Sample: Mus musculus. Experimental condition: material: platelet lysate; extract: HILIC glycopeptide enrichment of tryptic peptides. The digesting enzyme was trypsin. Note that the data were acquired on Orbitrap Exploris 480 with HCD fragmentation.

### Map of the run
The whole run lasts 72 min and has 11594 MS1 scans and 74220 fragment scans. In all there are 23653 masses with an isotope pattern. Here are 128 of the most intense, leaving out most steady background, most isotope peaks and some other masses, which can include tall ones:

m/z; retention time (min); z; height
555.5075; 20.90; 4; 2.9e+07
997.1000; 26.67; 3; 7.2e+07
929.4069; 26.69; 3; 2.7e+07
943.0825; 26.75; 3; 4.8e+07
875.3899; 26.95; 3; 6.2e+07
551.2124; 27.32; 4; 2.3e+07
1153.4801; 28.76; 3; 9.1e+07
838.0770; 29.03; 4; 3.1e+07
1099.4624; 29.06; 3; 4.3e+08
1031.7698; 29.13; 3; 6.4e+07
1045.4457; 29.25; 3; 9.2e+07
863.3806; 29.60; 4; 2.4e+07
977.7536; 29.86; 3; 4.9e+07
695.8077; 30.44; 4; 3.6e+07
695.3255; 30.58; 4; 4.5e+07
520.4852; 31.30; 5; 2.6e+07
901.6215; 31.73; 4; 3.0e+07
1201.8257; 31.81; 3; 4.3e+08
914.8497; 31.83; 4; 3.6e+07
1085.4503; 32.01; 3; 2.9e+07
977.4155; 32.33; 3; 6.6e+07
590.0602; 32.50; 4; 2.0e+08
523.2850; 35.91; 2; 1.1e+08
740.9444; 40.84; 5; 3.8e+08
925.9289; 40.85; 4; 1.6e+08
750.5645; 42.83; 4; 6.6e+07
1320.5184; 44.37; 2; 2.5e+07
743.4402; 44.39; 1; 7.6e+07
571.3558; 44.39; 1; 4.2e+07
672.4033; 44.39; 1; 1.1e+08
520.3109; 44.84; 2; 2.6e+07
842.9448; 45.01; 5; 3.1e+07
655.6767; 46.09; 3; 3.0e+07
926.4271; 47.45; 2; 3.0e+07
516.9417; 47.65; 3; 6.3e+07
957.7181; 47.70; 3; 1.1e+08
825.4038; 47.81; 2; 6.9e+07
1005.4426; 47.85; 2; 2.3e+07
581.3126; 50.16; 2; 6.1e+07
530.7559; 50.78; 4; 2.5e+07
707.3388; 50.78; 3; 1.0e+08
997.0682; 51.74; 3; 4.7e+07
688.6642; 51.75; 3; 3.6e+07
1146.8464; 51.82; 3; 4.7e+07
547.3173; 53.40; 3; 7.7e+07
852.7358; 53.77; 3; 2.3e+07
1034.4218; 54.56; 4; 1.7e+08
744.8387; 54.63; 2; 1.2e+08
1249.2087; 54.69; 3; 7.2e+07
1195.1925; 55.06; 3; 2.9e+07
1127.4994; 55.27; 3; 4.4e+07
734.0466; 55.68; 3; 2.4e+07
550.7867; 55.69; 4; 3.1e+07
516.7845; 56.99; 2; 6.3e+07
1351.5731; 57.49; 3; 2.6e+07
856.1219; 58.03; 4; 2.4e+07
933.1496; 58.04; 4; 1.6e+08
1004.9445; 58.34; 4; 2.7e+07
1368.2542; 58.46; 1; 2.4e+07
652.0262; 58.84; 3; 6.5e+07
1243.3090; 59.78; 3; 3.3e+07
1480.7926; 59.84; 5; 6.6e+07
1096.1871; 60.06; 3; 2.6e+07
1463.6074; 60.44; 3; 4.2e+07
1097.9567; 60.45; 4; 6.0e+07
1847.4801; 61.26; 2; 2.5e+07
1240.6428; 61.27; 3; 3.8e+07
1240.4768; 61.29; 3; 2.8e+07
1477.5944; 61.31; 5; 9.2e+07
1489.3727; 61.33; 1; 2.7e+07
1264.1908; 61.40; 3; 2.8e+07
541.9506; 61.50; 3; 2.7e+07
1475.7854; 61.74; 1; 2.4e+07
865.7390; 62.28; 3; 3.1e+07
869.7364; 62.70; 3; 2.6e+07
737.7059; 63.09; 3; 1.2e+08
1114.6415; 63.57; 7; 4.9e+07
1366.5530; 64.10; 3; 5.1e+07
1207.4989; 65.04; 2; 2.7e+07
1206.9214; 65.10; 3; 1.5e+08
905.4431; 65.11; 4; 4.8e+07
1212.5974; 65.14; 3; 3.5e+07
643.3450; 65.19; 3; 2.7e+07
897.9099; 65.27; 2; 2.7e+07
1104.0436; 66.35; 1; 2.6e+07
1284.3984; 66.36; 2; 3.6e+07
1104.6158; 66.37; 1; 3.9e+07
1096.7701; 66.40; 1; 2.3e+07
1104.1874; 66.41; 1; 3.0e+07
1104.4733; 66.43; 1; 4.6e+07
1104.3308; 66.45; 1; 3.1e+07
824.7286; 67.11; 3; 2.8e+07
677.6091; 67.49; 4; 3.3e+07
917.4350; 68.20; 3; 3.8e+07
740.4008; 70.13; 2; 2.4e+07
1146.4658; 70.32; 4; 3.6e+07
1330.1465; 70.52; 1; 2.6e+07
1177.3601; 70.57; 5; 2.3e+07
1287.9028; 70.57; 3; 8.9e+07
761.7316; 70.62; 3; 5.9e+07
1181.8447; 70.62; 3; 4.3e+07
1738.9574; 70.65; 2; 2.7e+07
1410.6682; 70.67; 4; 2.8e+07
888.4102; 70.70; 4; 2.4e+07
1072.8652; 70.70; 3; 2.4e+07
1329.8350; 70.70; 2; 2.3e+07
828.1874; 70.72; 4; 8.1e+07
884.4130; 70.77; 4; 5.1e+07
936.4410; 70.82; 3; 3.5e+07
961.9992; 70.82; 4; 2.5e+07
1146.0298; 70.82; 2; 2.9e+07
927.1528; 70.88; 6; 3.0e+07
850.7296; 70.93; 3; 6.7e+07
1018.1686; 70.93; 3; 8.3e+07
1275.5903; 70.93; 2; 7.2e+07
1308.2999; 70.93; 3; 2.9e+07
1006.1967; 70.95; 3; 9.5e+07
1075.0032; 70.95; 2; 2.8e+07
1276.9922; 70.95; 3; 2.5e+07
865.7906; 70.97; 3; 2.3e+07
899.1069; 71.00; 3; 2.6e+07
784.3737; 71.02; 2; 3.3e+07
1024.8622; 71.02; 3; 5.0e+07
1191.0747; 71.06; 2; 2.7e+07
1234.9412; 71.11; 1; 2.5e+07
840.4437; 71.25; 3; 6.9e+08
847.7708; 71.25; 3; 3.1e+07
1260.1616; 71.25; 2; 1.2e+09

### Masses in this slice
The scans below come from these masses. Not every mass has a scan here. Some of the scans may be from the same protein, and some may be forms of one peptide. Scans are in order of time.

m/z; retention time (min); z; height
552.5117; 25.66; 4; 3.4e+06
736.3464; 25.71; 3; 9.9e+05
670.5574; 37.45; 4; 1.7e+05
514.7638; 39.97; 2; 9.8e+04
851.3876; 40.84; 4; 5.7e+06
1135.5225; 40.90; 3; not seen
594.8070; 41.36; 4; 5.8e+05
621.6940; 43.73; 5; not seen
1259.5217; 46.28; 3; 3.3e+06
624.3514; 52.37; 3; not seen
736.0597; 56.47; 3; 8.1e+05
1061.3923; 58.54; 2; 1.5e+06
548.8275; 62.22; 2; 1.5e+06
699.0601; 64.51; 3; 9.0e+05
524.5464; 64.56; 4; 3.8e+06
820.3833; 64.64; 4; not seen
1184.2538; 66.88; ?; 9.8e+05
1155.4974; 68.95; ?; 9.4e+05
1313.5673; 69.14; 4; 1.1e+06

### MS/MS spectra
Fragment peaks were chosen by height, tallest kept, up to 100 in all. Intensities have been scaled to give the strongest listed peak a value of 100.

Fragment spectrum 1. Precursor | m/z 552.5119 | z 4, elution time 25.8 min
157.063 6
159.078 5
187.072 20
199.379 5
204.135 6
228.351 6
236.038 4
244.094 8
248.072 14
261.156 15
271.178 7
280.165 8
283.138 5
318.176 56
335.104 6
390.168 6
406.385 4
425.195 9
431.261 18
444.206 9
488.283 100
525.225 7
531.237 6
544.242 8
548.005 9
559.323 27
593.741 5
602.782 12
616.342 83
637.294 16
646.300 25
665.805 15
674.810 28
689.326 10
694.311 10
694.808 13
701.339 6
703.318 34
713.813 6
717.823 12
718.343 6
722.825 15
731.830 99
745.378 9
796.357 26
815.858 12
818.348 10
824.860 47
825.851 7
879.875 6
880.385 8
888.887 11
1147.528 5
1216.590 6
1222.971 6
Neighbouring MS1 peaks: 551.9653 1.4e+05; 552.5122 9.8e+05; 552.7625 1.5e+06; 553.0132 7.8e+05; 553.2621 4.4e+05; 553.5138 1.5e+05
Leading candidate: C[+57.0215]SSC[+57.0215]KRPITGGSGGGEGAGLGGGK [99%]
Fragment ions: 159.078 -> int TG; 187.072 -> int GE; 204.135 -> y(2); 244.094 -> int GGE; 248.072 -> b(2); 261.156 -> y(3); 280.165 -> y(7)++; 318.176 -> y(4); 335.104 -> b(3); 390.168 -> b(6)++; 431.261 -> y(5); 488.283 -> y(6); 531.237 -> b(16)+++; 548.005 -> precursor-H2O++++; 559.323 -> y(7); 602.782 -> b(11)++; 616.342 -> y(8); 637.294 -> b(12)-H2O++; 646.300 -> b(12)++; 665.805 -> b(13)-H2O++; 674.810 -> b(13)++; 694.311 -> b(14)-H2O++; 694.808 -> b(14)-NH3++; 703.318 -> b(14)++; 722.825 -> b(15)-H2O++; 731.830 -> b(15)++; 745.378 -> y(9); 796.357 -> b(16)++; 815.858 -> b(17)-H2O++; 824.860 -> b(17)++; 879.875 -> b(19)-H2O++; 880.385 -> b(19)-NH3++; 888.887 -> b(19)++; 1147.528 -> b(10)

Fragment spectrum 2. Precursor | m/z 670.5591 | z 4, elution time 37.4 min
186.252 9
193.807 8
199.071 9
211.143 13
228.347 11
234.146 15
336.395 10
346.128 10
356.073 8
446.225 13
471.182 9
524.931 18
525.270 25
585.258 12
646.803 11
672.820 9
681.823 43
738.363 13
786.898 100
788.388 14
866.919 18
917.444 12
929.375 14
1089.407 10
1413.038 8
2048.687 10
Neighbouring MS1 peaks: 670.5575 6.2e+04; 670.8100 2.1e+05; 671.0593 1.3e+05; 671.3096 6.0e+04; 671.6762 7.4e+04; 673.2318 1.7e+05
Leading candidate: QTSDGLSEEC[+57.0215]PLAGESGGKDSKPDSK [60%]; anything else [40%]
Fragment ions: 211.143 -> int PL; 234.146 -> y(2); 346.128 -> int SEE; 446.225 -> y(4); 471.182 -> b(5)-H2O; 524.931 -> y(16)+++; 525.270 -> y(16)+++ iso1; 585.258 -> b(6)-NH3; 672.820 -> y(14)-H2O++; 681.823 -> y(14)++; 738.363 -> y(15)++; 786.898 -> y(16)++; 866.919 -> y(17)++; 929.375 -> b(9)-H2O; 1089.407 -> b(10)-H2O

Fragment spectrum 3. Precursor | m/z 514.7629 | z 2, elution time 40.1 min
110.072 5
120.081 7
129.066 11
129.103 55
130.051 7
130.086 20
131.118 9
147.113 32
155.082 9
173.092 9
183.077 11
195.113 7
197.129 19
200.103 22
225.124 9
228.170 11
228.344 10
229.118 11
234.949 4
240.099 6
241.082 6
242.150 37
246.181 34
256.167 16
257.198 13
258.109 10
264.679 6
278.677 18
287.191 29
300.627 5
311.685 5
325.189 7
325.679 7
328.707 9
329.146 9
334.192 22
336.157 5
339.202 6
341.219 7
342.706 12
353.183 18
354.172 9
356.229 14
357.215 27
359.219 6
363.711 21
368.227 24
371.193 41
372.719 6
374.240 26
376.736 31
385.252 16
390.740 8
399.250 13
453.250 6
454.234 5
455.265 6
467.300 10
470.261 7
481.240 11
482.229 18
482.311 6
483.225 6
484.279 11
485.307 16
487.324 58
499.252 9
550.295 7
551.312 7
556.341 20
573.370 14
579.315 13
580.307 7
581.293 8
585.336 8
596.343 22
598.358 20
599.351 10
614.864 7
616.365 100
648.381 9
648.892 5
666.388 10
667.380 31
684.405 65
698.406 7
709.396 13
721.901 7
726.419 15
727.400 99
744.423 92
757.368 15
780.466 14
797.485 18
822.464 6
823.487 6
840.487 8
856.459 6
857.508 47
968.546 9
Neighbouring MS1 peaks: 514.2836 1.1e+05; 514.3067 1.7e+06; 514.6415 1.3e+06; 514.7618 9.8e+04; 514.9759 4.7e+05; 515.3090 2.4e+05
Leading candidate: unknown
Some peaks fit a peptide that may have been co-isolated: KKVEAQLQELQVK [z=3] - 147.113 -> y(1); 246.181 -> y(2); 257.198 -> b(2); 374.240 -> y(3); 485.307 -> b(4); 487.324 -> y(4); 616.365 -> y(5); 684.405 -> b(6); 744.423 -> y(6); 797.485 -> b(7); 857.508 -> y(7)

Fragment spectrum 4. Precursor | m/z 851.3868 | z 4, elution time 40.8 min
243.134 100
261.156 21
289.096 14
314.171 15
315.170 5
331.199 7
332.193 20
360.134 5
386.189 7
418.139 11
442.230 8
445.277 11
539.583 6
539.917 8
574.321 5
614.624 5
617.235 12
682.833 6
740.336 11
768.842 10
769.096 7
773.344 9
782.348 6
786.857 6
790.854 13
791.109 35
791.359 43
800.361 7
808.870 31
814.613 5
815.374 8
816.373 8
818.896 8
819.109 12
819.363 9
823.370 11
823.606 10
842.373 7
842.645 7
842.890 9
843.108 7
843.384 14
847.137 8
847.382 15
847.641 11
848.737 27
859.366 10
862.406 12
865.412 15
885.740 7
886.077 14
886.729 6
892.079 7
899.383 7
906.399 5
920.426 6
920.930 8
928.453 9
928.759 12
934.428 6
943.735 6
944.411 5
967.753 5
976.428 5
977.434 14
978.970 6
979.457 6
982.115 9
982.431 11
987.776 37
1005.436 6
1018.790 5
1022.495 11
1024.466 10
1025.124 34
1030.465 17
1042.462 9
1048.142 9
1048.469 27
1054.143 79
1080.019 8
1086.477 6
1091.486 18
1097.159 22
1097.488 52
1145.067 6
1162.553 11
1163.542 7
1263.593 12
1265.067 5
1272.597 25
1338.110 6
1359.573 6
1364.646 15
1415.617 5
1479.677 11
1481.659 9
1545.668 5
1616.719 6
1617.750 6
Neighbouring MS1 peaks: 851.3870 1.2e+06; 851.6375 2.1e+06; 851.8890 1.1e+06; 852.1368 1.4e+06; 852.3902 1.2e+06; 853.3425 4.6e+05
Leading candidate: no peptide assigned

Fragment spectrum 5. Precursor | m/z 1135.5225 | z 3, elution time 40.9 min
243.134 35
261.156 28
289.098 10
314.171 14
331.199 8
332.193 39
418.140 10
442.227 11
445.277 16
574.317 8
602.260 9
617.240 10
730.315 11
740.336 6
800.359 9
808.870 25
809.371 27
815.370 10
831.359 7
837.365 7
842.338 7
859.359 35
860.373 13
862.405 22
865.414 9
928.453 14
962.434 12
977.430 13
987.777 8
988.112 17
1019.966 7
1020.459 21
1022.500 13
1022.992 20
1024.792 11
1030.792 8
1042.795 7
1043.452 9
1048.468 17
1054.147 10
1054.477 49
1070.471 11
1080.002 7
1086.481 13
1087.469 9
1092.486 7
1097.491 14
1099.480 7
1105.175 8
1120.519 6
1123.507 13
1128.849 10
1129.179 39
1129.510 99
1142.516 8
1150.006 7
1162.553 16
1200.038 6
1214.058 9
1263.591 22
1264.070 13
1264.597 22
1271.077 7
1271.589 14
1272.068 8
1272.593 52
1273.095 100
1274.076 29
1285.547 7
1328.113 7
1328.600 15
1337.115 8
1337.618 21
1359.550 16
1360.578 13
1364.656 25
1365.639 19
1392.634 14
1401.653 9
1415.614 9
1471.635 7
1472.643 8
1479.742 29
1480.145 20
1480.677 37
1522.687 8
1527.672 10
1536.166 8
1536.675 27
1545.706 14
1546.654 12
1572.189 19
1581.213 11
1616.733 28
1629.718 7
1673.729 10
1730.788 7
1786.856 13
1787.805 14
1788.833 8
Leading candidate: LAPRPDHRSSGGGRGGGAGGGGGGSGGGGGGGGGGGGGGGGGGSR isolated at M+1 [30%]; EDYELLVYEFDLRDGRC[+57.0215]DAALLHGC[+57.0215]C[+57.0215]GR isolated at M+2 [5%]; anything else [65%]
Fragment ions (top candidate): 859.359 -> y(27)++; 1097.491 -> y(44)+++; 1099.480 -> y(17)-H2O; 1129.179 -> precursor-H2O+++; 1129.510 -> precursor-NH3+++; 1546.654 -> y(24)

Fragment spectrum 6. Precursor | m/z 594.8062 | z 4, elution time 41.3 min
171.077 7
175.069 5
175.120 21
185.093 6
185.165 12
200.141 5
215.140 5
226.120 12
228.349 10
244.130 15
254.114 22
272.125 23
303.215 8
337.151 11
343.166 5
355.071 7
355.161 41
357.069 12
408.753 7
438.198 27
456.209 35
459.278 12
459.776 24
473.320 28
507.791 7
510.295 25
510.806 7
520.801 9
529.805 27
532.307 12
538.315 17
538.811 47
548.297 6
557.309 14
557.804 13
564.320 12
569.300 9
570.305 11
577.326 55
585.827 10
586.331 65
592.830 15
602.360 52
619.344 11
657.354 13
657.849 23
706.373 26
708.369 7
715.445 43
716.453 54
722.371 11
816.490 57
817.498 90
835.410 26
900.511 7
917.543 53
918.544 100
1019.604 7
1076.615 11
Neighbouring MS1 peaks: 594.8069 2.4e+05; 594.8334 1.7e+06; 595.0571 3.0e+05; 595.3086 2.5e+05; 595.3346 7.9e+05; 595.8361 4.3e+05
Leading candidate: LVKGHAYSVTGAEEVESSGSLQK [90%]
Fragment ions: 185.165 -> a(2); 532.307 -> y(5); 548.297 -> b(11)-H2O++; 557.309 -> b(11)++; 592.830 -> b(12)++; 619.344 -> y(6); 657.354 -> b(13)++; 706.373 -> y(7); 835.410 -> y(8)

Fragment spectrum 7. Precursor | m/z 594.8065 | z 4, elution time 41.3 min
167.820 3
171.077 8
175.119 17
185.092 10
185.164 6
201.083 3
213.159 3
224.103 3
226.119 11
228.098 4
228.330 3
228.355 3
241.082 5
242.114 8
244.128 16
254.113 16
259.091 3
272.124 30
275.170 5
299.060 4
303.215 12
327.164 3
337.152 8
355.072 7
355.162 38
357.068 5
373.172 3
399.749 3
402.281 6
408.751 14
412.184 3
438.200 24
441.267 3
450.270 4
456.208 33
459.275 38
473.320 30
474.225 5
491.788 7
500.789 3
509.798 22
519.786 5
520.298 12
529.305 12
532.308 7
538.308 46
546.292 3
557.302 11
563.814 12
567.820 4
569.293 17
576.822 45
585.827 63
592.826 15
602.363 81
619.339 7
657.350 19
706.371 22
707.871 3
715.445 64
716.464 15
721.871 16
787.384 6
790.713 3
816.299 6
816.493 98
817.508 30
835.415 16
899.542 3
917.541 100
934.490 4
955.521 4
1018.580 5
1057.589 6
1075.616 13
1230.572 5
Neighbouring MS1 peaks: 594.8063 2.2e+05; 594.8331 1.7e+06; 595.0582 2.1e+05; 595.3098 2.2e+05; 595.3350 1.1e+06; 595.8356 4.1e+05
The same precursor as scan 6 and at about the same time. Shared peaks include that scan's b(11)++, b(12)++, b(13)++, y(5), y(6), y(7) and y(8).
Leading candidate: LVKGHAYSVTGAEEVESSGSLQK [90%]
Fragment ions: 185.164 -> a(2); 213.159 -> b(2); 275.170 -> y(2); 519.786 -> b(10)-H2O++; 532.308 -> y(5); 557.302 -> b(11)++; 592.826 -> b(12)++; 619.339 -> y(6); 657.350 -> b(13)++; 706.371 -> y(7); 721.871 -> b(14)++; 835.415 -> y(8); 934.490 -> y(9); 955.521 -> b(9)

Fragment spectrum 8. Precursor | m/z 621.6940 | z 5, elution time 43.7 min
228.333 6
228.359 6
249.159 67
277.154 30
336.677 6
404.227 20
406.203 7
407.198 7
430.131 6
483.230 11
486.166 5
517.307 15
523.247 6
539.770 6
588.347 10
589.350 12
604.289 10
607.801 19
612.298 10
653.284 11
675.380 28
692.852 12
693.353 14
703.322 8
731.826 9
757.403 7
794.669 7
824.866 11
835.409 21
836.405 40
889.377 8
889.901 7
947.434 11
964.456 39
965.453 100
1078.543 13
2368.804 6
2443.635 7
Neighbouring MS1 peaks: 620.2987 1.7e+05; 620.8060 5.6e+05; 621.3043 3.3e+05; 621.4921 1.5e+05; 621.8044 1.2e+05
Leading candidate: C[+57.0215]SSC[+57.0215]KRPITGGSGGGEGAGLGGGKYVSFEDR isolated at M+1 [60%]; anything else [40%]
Fragment ions: 607.801 -> y(11)++; 653.284 -> y(5); 692.852 -> y(13)++; 693.353 -> y(13)++ iso1; 703.322 -> b(14)++; 731.826 -> b(15)++; 824.866 -> b(17)++

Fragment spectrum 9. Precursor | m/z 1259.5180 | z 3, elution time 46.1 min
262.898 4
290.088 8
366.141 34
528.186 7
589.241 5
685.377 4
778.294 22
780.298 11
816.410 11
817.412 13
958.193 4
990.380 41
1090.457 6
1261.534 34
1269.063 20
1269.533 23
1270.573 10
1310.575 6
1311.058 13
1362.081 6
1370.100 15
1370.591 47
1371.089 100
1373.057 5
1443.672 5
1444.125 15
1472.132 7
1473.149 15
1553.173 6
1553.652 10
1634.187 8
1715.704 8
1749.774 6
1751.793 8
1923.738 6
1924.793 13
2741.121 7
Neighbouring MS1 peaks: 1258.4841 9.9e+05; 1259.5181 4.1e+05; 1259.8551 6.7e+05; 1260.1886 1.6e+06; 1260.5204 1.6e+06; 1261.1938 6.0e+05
Leading candidate: no reliable match

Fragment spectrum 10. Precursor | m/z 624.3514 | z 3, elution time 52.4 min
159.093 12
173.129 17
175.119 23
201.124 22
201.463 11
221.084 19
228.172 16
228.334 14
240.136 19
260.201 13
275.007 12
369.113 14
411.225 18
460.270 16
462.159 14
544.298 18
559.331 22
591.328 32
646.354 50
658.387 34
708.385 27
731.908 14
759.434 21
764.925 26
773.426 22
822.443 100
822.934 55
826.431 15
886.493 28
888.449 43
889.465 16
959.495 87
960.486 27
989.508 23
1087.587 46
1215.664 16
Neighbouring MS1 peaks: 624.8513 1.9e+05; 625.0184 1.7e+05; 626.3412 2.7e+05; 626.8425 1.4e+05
Leading candidate: VKDLTVQKADDVVWVR [99%]
Fragment ions: 159.093 -> imm. W; 173.129 -> int TV-CO; 175.119 -> y(1); 201.124 -> int TV; 228.172 -> b(2); 460.270 -> y(3); 544.298 -> y(9)++; 559.331 -> y(4); 591.328 -> y(15)+++; 708.385 -> y(12)++; 764.925 -> y(13)++; 773.426 -> y(6); 822.443 -> y(14)++; 886.493 -> y(15)++; 888.449 -> y(7); 959.495 -> y(8); 1087.587 -> y(9); 1215.664 -> y(10)

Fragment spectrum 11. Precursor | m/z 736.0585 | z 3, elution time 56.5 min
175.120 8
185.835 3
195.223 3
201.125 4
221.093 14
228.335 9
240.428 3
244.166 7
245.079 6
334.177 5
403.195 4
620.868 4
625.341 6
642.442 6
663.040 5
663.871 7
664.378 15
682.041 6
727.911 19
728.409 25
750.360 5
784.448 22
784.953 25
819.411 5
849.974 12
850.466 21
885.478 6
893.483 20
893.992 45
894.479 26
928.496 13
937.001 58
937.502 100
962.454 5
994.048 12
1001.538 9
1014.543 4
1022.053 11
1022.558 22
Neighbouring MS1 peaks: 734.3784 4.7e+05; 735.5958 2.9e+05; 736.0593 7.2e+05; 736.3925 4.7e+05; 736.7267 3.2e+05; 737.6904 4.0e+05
Leading candidate: YGISSMIQSQEKPDRVLVR [99%]
Fragment ions: 175.120 -> y(1); 221.093 -> b(2); 334.177 -> b(3); 403.195 -> b(4)-H2O; 642.442 -> y(5); 663.871 -> y(11)++; 727.911 -> y(12)++; 728.409 -> y(12)++ iso1; 784.448 -> y(13)++; 784.953 -> y(13)++ iso1; 849.974 -> y(14)++; 893.483 -> y(15)++; 928.496 -> y(16)-NH3++; 937.001 -> y(16)++; 937.502 -> y(16)++ iso1; 1022.053 -> y(18)++; 1022.558 -> y(18)++ iso1

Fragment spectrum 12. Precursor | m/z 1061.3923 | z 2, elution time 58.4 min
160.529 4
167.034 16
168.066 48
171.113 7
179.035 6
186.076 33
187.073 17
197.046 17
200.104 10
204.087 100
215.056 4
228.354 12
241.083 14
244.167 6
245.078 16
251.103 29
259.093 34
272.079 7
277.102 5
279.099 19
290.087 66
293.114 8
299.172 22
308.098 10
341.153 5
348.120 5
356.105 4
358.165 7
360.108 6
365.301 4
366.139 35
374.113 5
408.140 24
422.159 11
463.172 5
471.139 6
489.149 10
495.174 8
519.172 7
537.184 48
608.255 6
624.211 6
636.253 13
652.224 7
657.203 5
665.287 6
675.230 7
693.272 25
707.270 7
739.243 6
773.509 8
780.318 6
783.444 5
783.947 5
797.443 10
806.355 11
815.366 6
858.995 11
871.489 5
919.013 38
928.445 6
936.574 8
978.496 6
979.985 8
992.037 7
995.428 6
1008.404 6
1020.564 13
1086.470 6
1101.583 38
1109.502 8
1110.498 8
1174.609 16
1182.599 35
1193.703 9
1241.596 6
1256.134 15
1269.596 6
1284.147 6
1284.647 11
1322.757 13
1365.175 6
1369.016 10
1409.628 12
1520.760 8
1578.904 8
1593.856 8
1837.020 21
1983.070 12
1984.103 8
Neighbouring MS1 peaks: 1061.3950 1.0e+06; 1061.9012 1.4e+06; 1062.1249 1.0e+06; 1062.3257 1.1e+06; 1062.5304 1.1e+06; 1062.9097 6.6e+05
Leading candidate: DYEEVGIDSYEDEDEGEE [99%]
Fragment ions: 251.103 -> a(2); 259.093 -> y(2)-H2O; 277.102 -> y(2); 279.099 -> b(2); 408.140 -> b(3); 463.172 -> y(4); 519.172 -> b(4)-H2O; 537.184 -> b(4); 608.255 -> a(5); 636.253 -> b(5); 693.272 -> b(6); 806.355 -> b(7); 1008.404 -> b(9)

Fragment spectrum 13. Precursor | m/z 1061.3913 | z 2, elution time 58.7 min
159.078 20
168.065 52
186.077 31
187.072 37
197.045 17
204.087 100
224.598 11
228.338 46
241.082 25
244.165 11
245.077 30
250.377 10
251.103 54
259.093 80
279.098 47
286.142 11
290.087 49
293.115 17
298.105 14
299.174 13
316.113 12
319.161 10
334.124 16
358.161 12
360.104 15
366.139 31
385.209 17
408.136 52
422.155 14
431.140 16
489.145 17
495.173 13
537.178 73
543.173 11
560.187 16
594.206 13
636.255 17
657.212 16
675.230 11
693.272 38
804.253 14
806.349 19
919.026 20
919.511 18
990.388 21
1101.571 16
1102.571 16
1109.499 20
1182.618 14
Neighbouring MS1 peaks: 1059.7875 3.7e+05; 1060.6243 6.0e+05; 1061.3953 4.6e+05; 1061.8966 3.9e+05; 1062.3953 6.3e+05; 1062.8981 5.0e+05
The same precursor as scan 12 and at about the same time. Shared peaks include that scan's b(2), b(3), b(4), b(5), b(6) and b(7).
Leading candidate: DYEEVGIDSYEDEDEGEE [90%]
Fragment ions: 251.103 -> a(2); 259.093 -> y(2)-H2O; 279.098 -> b(2); 286.142 -> int EVG; 316.113 -> y(3)-H2O; 334.124 -> y(3); 358.161 -> int EEV; 360.104 -> int DED; 385.209 -> int VGID; 408.136 -> b(3); 422.155 -> int YEE; 431.140 -> int EDEG; 489.145 -> int EDED; 495.173 -> int DSYE; 537.178 -> b(4); 560.187 -> y(5)-H2O; 636.255 -> b(5); 693.272 -> b(6); 804.253 -> y(7)-H2O; 806.349 -> b(7); 990.388 -> b(9)-H2O

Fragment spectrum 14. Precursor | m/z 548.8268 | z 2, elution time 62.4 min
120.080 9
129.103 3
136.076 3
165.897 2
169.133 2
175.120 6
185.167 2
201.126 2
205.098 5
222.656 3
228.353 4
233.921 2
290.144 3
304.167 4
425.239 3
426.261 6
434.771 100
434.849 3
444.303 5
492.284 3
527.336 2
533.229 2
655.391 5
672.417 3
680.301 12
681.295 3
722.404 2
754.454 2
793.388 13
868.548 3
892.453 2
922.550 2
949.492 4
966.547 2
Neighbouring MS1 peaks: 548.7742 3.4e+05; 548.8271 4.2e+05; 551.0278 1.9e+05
Leading candidate: IDPVLDRIR [99%]
Fragment ions: 175.120 -> y(1); 201.126 -> a(2); 425.239 -> b(4); 426.261 -> y(7)-NH3++; 434.771 -> y(7)++; 444.303 -> y(3); 492.284 -> y(8)++; 655.391 -> y(5)-NH3; 672.417 -> y(5); 754.454 -> y(6)-NH3; 868.548 -> y(7); 922.550 -> b(8); 966.547 -> y(8)-NH3

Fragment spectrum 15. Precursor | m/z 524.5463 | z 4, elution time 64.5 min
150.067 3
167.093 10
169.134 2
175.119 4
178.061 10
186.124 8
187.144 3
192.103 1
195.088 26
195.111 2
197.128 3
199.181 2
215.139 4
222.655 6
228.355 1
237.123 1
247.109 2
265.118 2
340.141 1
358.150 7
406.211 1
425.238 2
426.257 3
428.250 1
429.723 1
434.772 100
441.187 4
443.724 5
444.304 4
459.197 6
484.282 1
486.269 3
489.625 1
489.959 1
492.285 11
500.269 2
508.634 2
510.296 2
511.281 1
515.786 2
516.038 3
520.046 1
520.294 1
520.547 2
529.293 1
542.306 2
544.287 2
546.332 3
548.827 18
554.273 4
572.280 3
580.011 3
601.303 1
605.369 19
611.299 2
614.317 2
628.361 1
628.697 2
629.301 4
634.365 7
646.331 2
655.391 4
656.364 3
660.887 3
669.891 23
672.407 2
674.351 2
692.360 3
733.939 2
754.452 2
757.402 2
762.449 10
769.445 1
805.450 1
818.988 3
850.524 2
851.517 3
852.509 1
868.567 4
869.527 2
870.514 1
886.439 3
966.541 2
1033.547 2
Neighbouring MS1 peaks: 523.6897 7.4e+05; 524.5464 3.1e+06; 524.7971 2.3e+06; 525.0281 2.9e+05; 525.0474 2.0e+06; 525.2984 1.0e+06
Against scan 14, the neutral mass is about 998.52 Da heavier. The peaks in common include that scan's y(1), y(3), y(5), y(7)++ and y(8)++.
Leading candidate: GHYTIGKEIIDPVLDRIR [99%]
Fragment ions: 167.093 -> a(2); 169.134 -> int PV-CO; 175.119 -> y(1); 186.124 -> int GK; 187.144 -> int TI-CO; 195.088 -> b(2); 197.128 -> int PV; 215.139 -> int TI; 222.655 -> y(3)++; 237.123 -> int YT-CO; 247.109 -> int YT-H2O; 265.118 -> int YT; 340.141 -> b(3)-H2O; 358.150 -> b(3); 425.238 -> int IDPV; 426.257 -> y(7)-NH3++; 428.250 -> int IGKE; 434.772 -> y(7)++; 441.187 -> b(4)-H2O; 443.724 -> b(8)++; 444.304 -> y(3); 459.197 -> b(4); 489.625 -> y(12)+++; 489.959 -> y(12)+++ iso1; 492.285 -> y(8)++; 500.269 -> b(9)++; 508.634 -> y(13)+++; 520.046 -> precursor-H2O++++; 520.294 -> precursor-NH3++++; 520.547 -> precursor-NH3++++ iso1; 542.306 -> y(4)-NH3; 544.287 -> a(5); 546.332 -> y(14)+++; 548.827 -> y(9)++; 554.273 -> b(5)-H2O; 572.280 -> b(5); 580.011 -> y(15)+++; 605.369 -> y(10)++; 611.299 -> b(6)-H2O; 614.317 -> b(11)++; 629.301 -> b(6); 634.365 -> y(16)+++; 655.391 -> y(5)-NH3; 660.887 -> y(11)-H2O++; 669.891 -> y(11)++; 672.407 -> y(5); 733.939 -> y(12)++; 754.452 -> y(6)-NH3; 757.402 -> b(7); 762.449 -> y(13)++; 818.988 -> y(14)++; 850.524 -> y(7)-H2O; 851.517 -> y(7)-NH3; 886.439 -> b(8); 966.541 -> y(8)-NH3

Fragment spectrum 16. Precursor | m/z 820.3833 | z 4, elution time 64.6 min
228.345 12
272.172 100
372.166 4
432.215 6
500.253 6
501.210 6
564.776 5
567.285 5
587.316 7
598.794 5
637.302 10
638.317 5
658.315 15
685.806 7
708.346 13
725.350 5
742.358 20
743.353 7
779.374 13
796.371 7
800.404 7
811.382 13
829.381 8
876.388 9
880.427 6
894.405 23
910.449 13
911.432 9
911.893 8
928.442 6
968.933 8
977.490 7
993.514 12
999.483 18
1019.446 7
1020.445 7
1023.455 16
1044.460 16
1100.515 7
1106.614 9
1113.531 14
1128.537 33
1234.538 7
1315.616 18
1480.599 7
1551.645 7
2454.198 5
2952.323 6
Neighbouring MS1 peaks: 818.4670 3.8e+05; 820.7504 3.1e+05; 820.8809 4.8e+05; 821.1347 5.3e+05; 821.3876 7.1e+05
Leading candidate: AYHEQLSVAEITNAC[+57.0215]FEPANQMVKC[+57.0215]DPR [99%]
Fragment ions: 272.172 -> y(2); 372.166 -> b(3); 500.253 -> b(9)++; 501.210 -> b(4); 564.776 -> b(10)++; 658.315 -> y(11)++; 742.358 -> b(6); 796.371 -> y(13)++; 811.382 -> b(7)-H2O; 829.381 -> b(7); 876.388 -> y(14)++; 910.449 -> b(8)-H2O; 911.432 -> b(24)+++; 911.893 -> y(15)++; 928.442 -> b(8); 968.933 -> y(16)++; 999.483 -> b(9); 1019.446 -> y(17)++; 1128.537 -> b(10); 1315.616 -> y(11)

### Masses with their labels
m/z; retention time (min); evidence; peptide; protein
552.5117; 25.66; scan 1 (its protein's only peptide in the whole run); C[+57.0215]SSC[+57.0215]KRPITGGSGGGEGAGLGGGK; Fhl3 (rests on one peptide)
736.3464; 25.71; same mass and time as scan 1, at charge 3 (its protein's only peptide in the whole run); C[+57.0215]SSC[+57.0215]KRPITGGSGGGEGAGLGGGK; Fhl3 (rests on one peptide)
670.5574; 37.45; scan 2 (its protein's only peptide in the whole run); QTSDGLSEEC[+57.0215]PLAGESGGKDSKPDSK (uncertain); Aftph, if the peptide is right (rests on one peptide)
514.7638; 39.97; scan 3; unknown; -
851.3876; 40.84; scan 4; unknown; -
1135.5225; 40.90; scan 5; LAPRPDHRSSGGGRGGGAGGGGGGSGGGGGGGGGGGGGGGGGGSR isolated at M+1 (only a guess); -
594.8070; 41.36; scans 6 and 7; LVKGHAYSVTGAEEVESSGSLQK; Capn2
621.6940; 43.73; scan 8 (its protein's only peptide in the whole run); C[+57.0215]SSC[+57.0215]KRPITGGSGGGEGAGLGGGKYVSFEDR isolated at M+1 (uncertain); Fhl3, if the peptide is right (rests on one peptide)
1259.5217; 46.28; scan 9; unknown; -
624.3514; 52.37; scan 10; VKDLTVQKADDVVWVR; Dars1
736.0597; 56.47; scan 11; YGISSMIQSQEKPDRVLVR; Dars1
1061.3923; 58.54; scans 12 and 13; DYEEVGIDSYEDEDEGEE; Tuba4a
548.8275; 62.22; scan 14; IDPVLDRIR; Tuba4a
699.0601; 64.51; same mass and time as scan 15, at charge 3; GHYTIGKEIIDPVLDRIR; Tuba4a
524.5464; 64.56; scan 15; GHYTIGKEIIDPVLDRIR; Tuba4a
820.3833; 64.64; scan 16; AYHEQLSVAEITNAC[+57.0215]FEPANQMVKC[+57.0215]DPR; Tuba4a (or a close relative)
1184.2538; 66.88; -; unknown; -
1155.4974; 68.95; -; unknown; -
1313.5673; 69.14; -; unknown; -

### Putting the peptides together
- Scans 10 and 11: 2 peptides of Aspartate--tRNA ligase, cytoplasmic (Dars1, Q922B2). These scans cover residues 29-63 of its 501 residues.
- Scans 12, 13, 14, 15 and 16: 4 peptides of Tubulin alpha-4A chain (Tuba4a, P68368). These scans cover residues 106-123, 281-308 and 431-448 of its 448 residues. 1 of the peptides could also come from a close relative.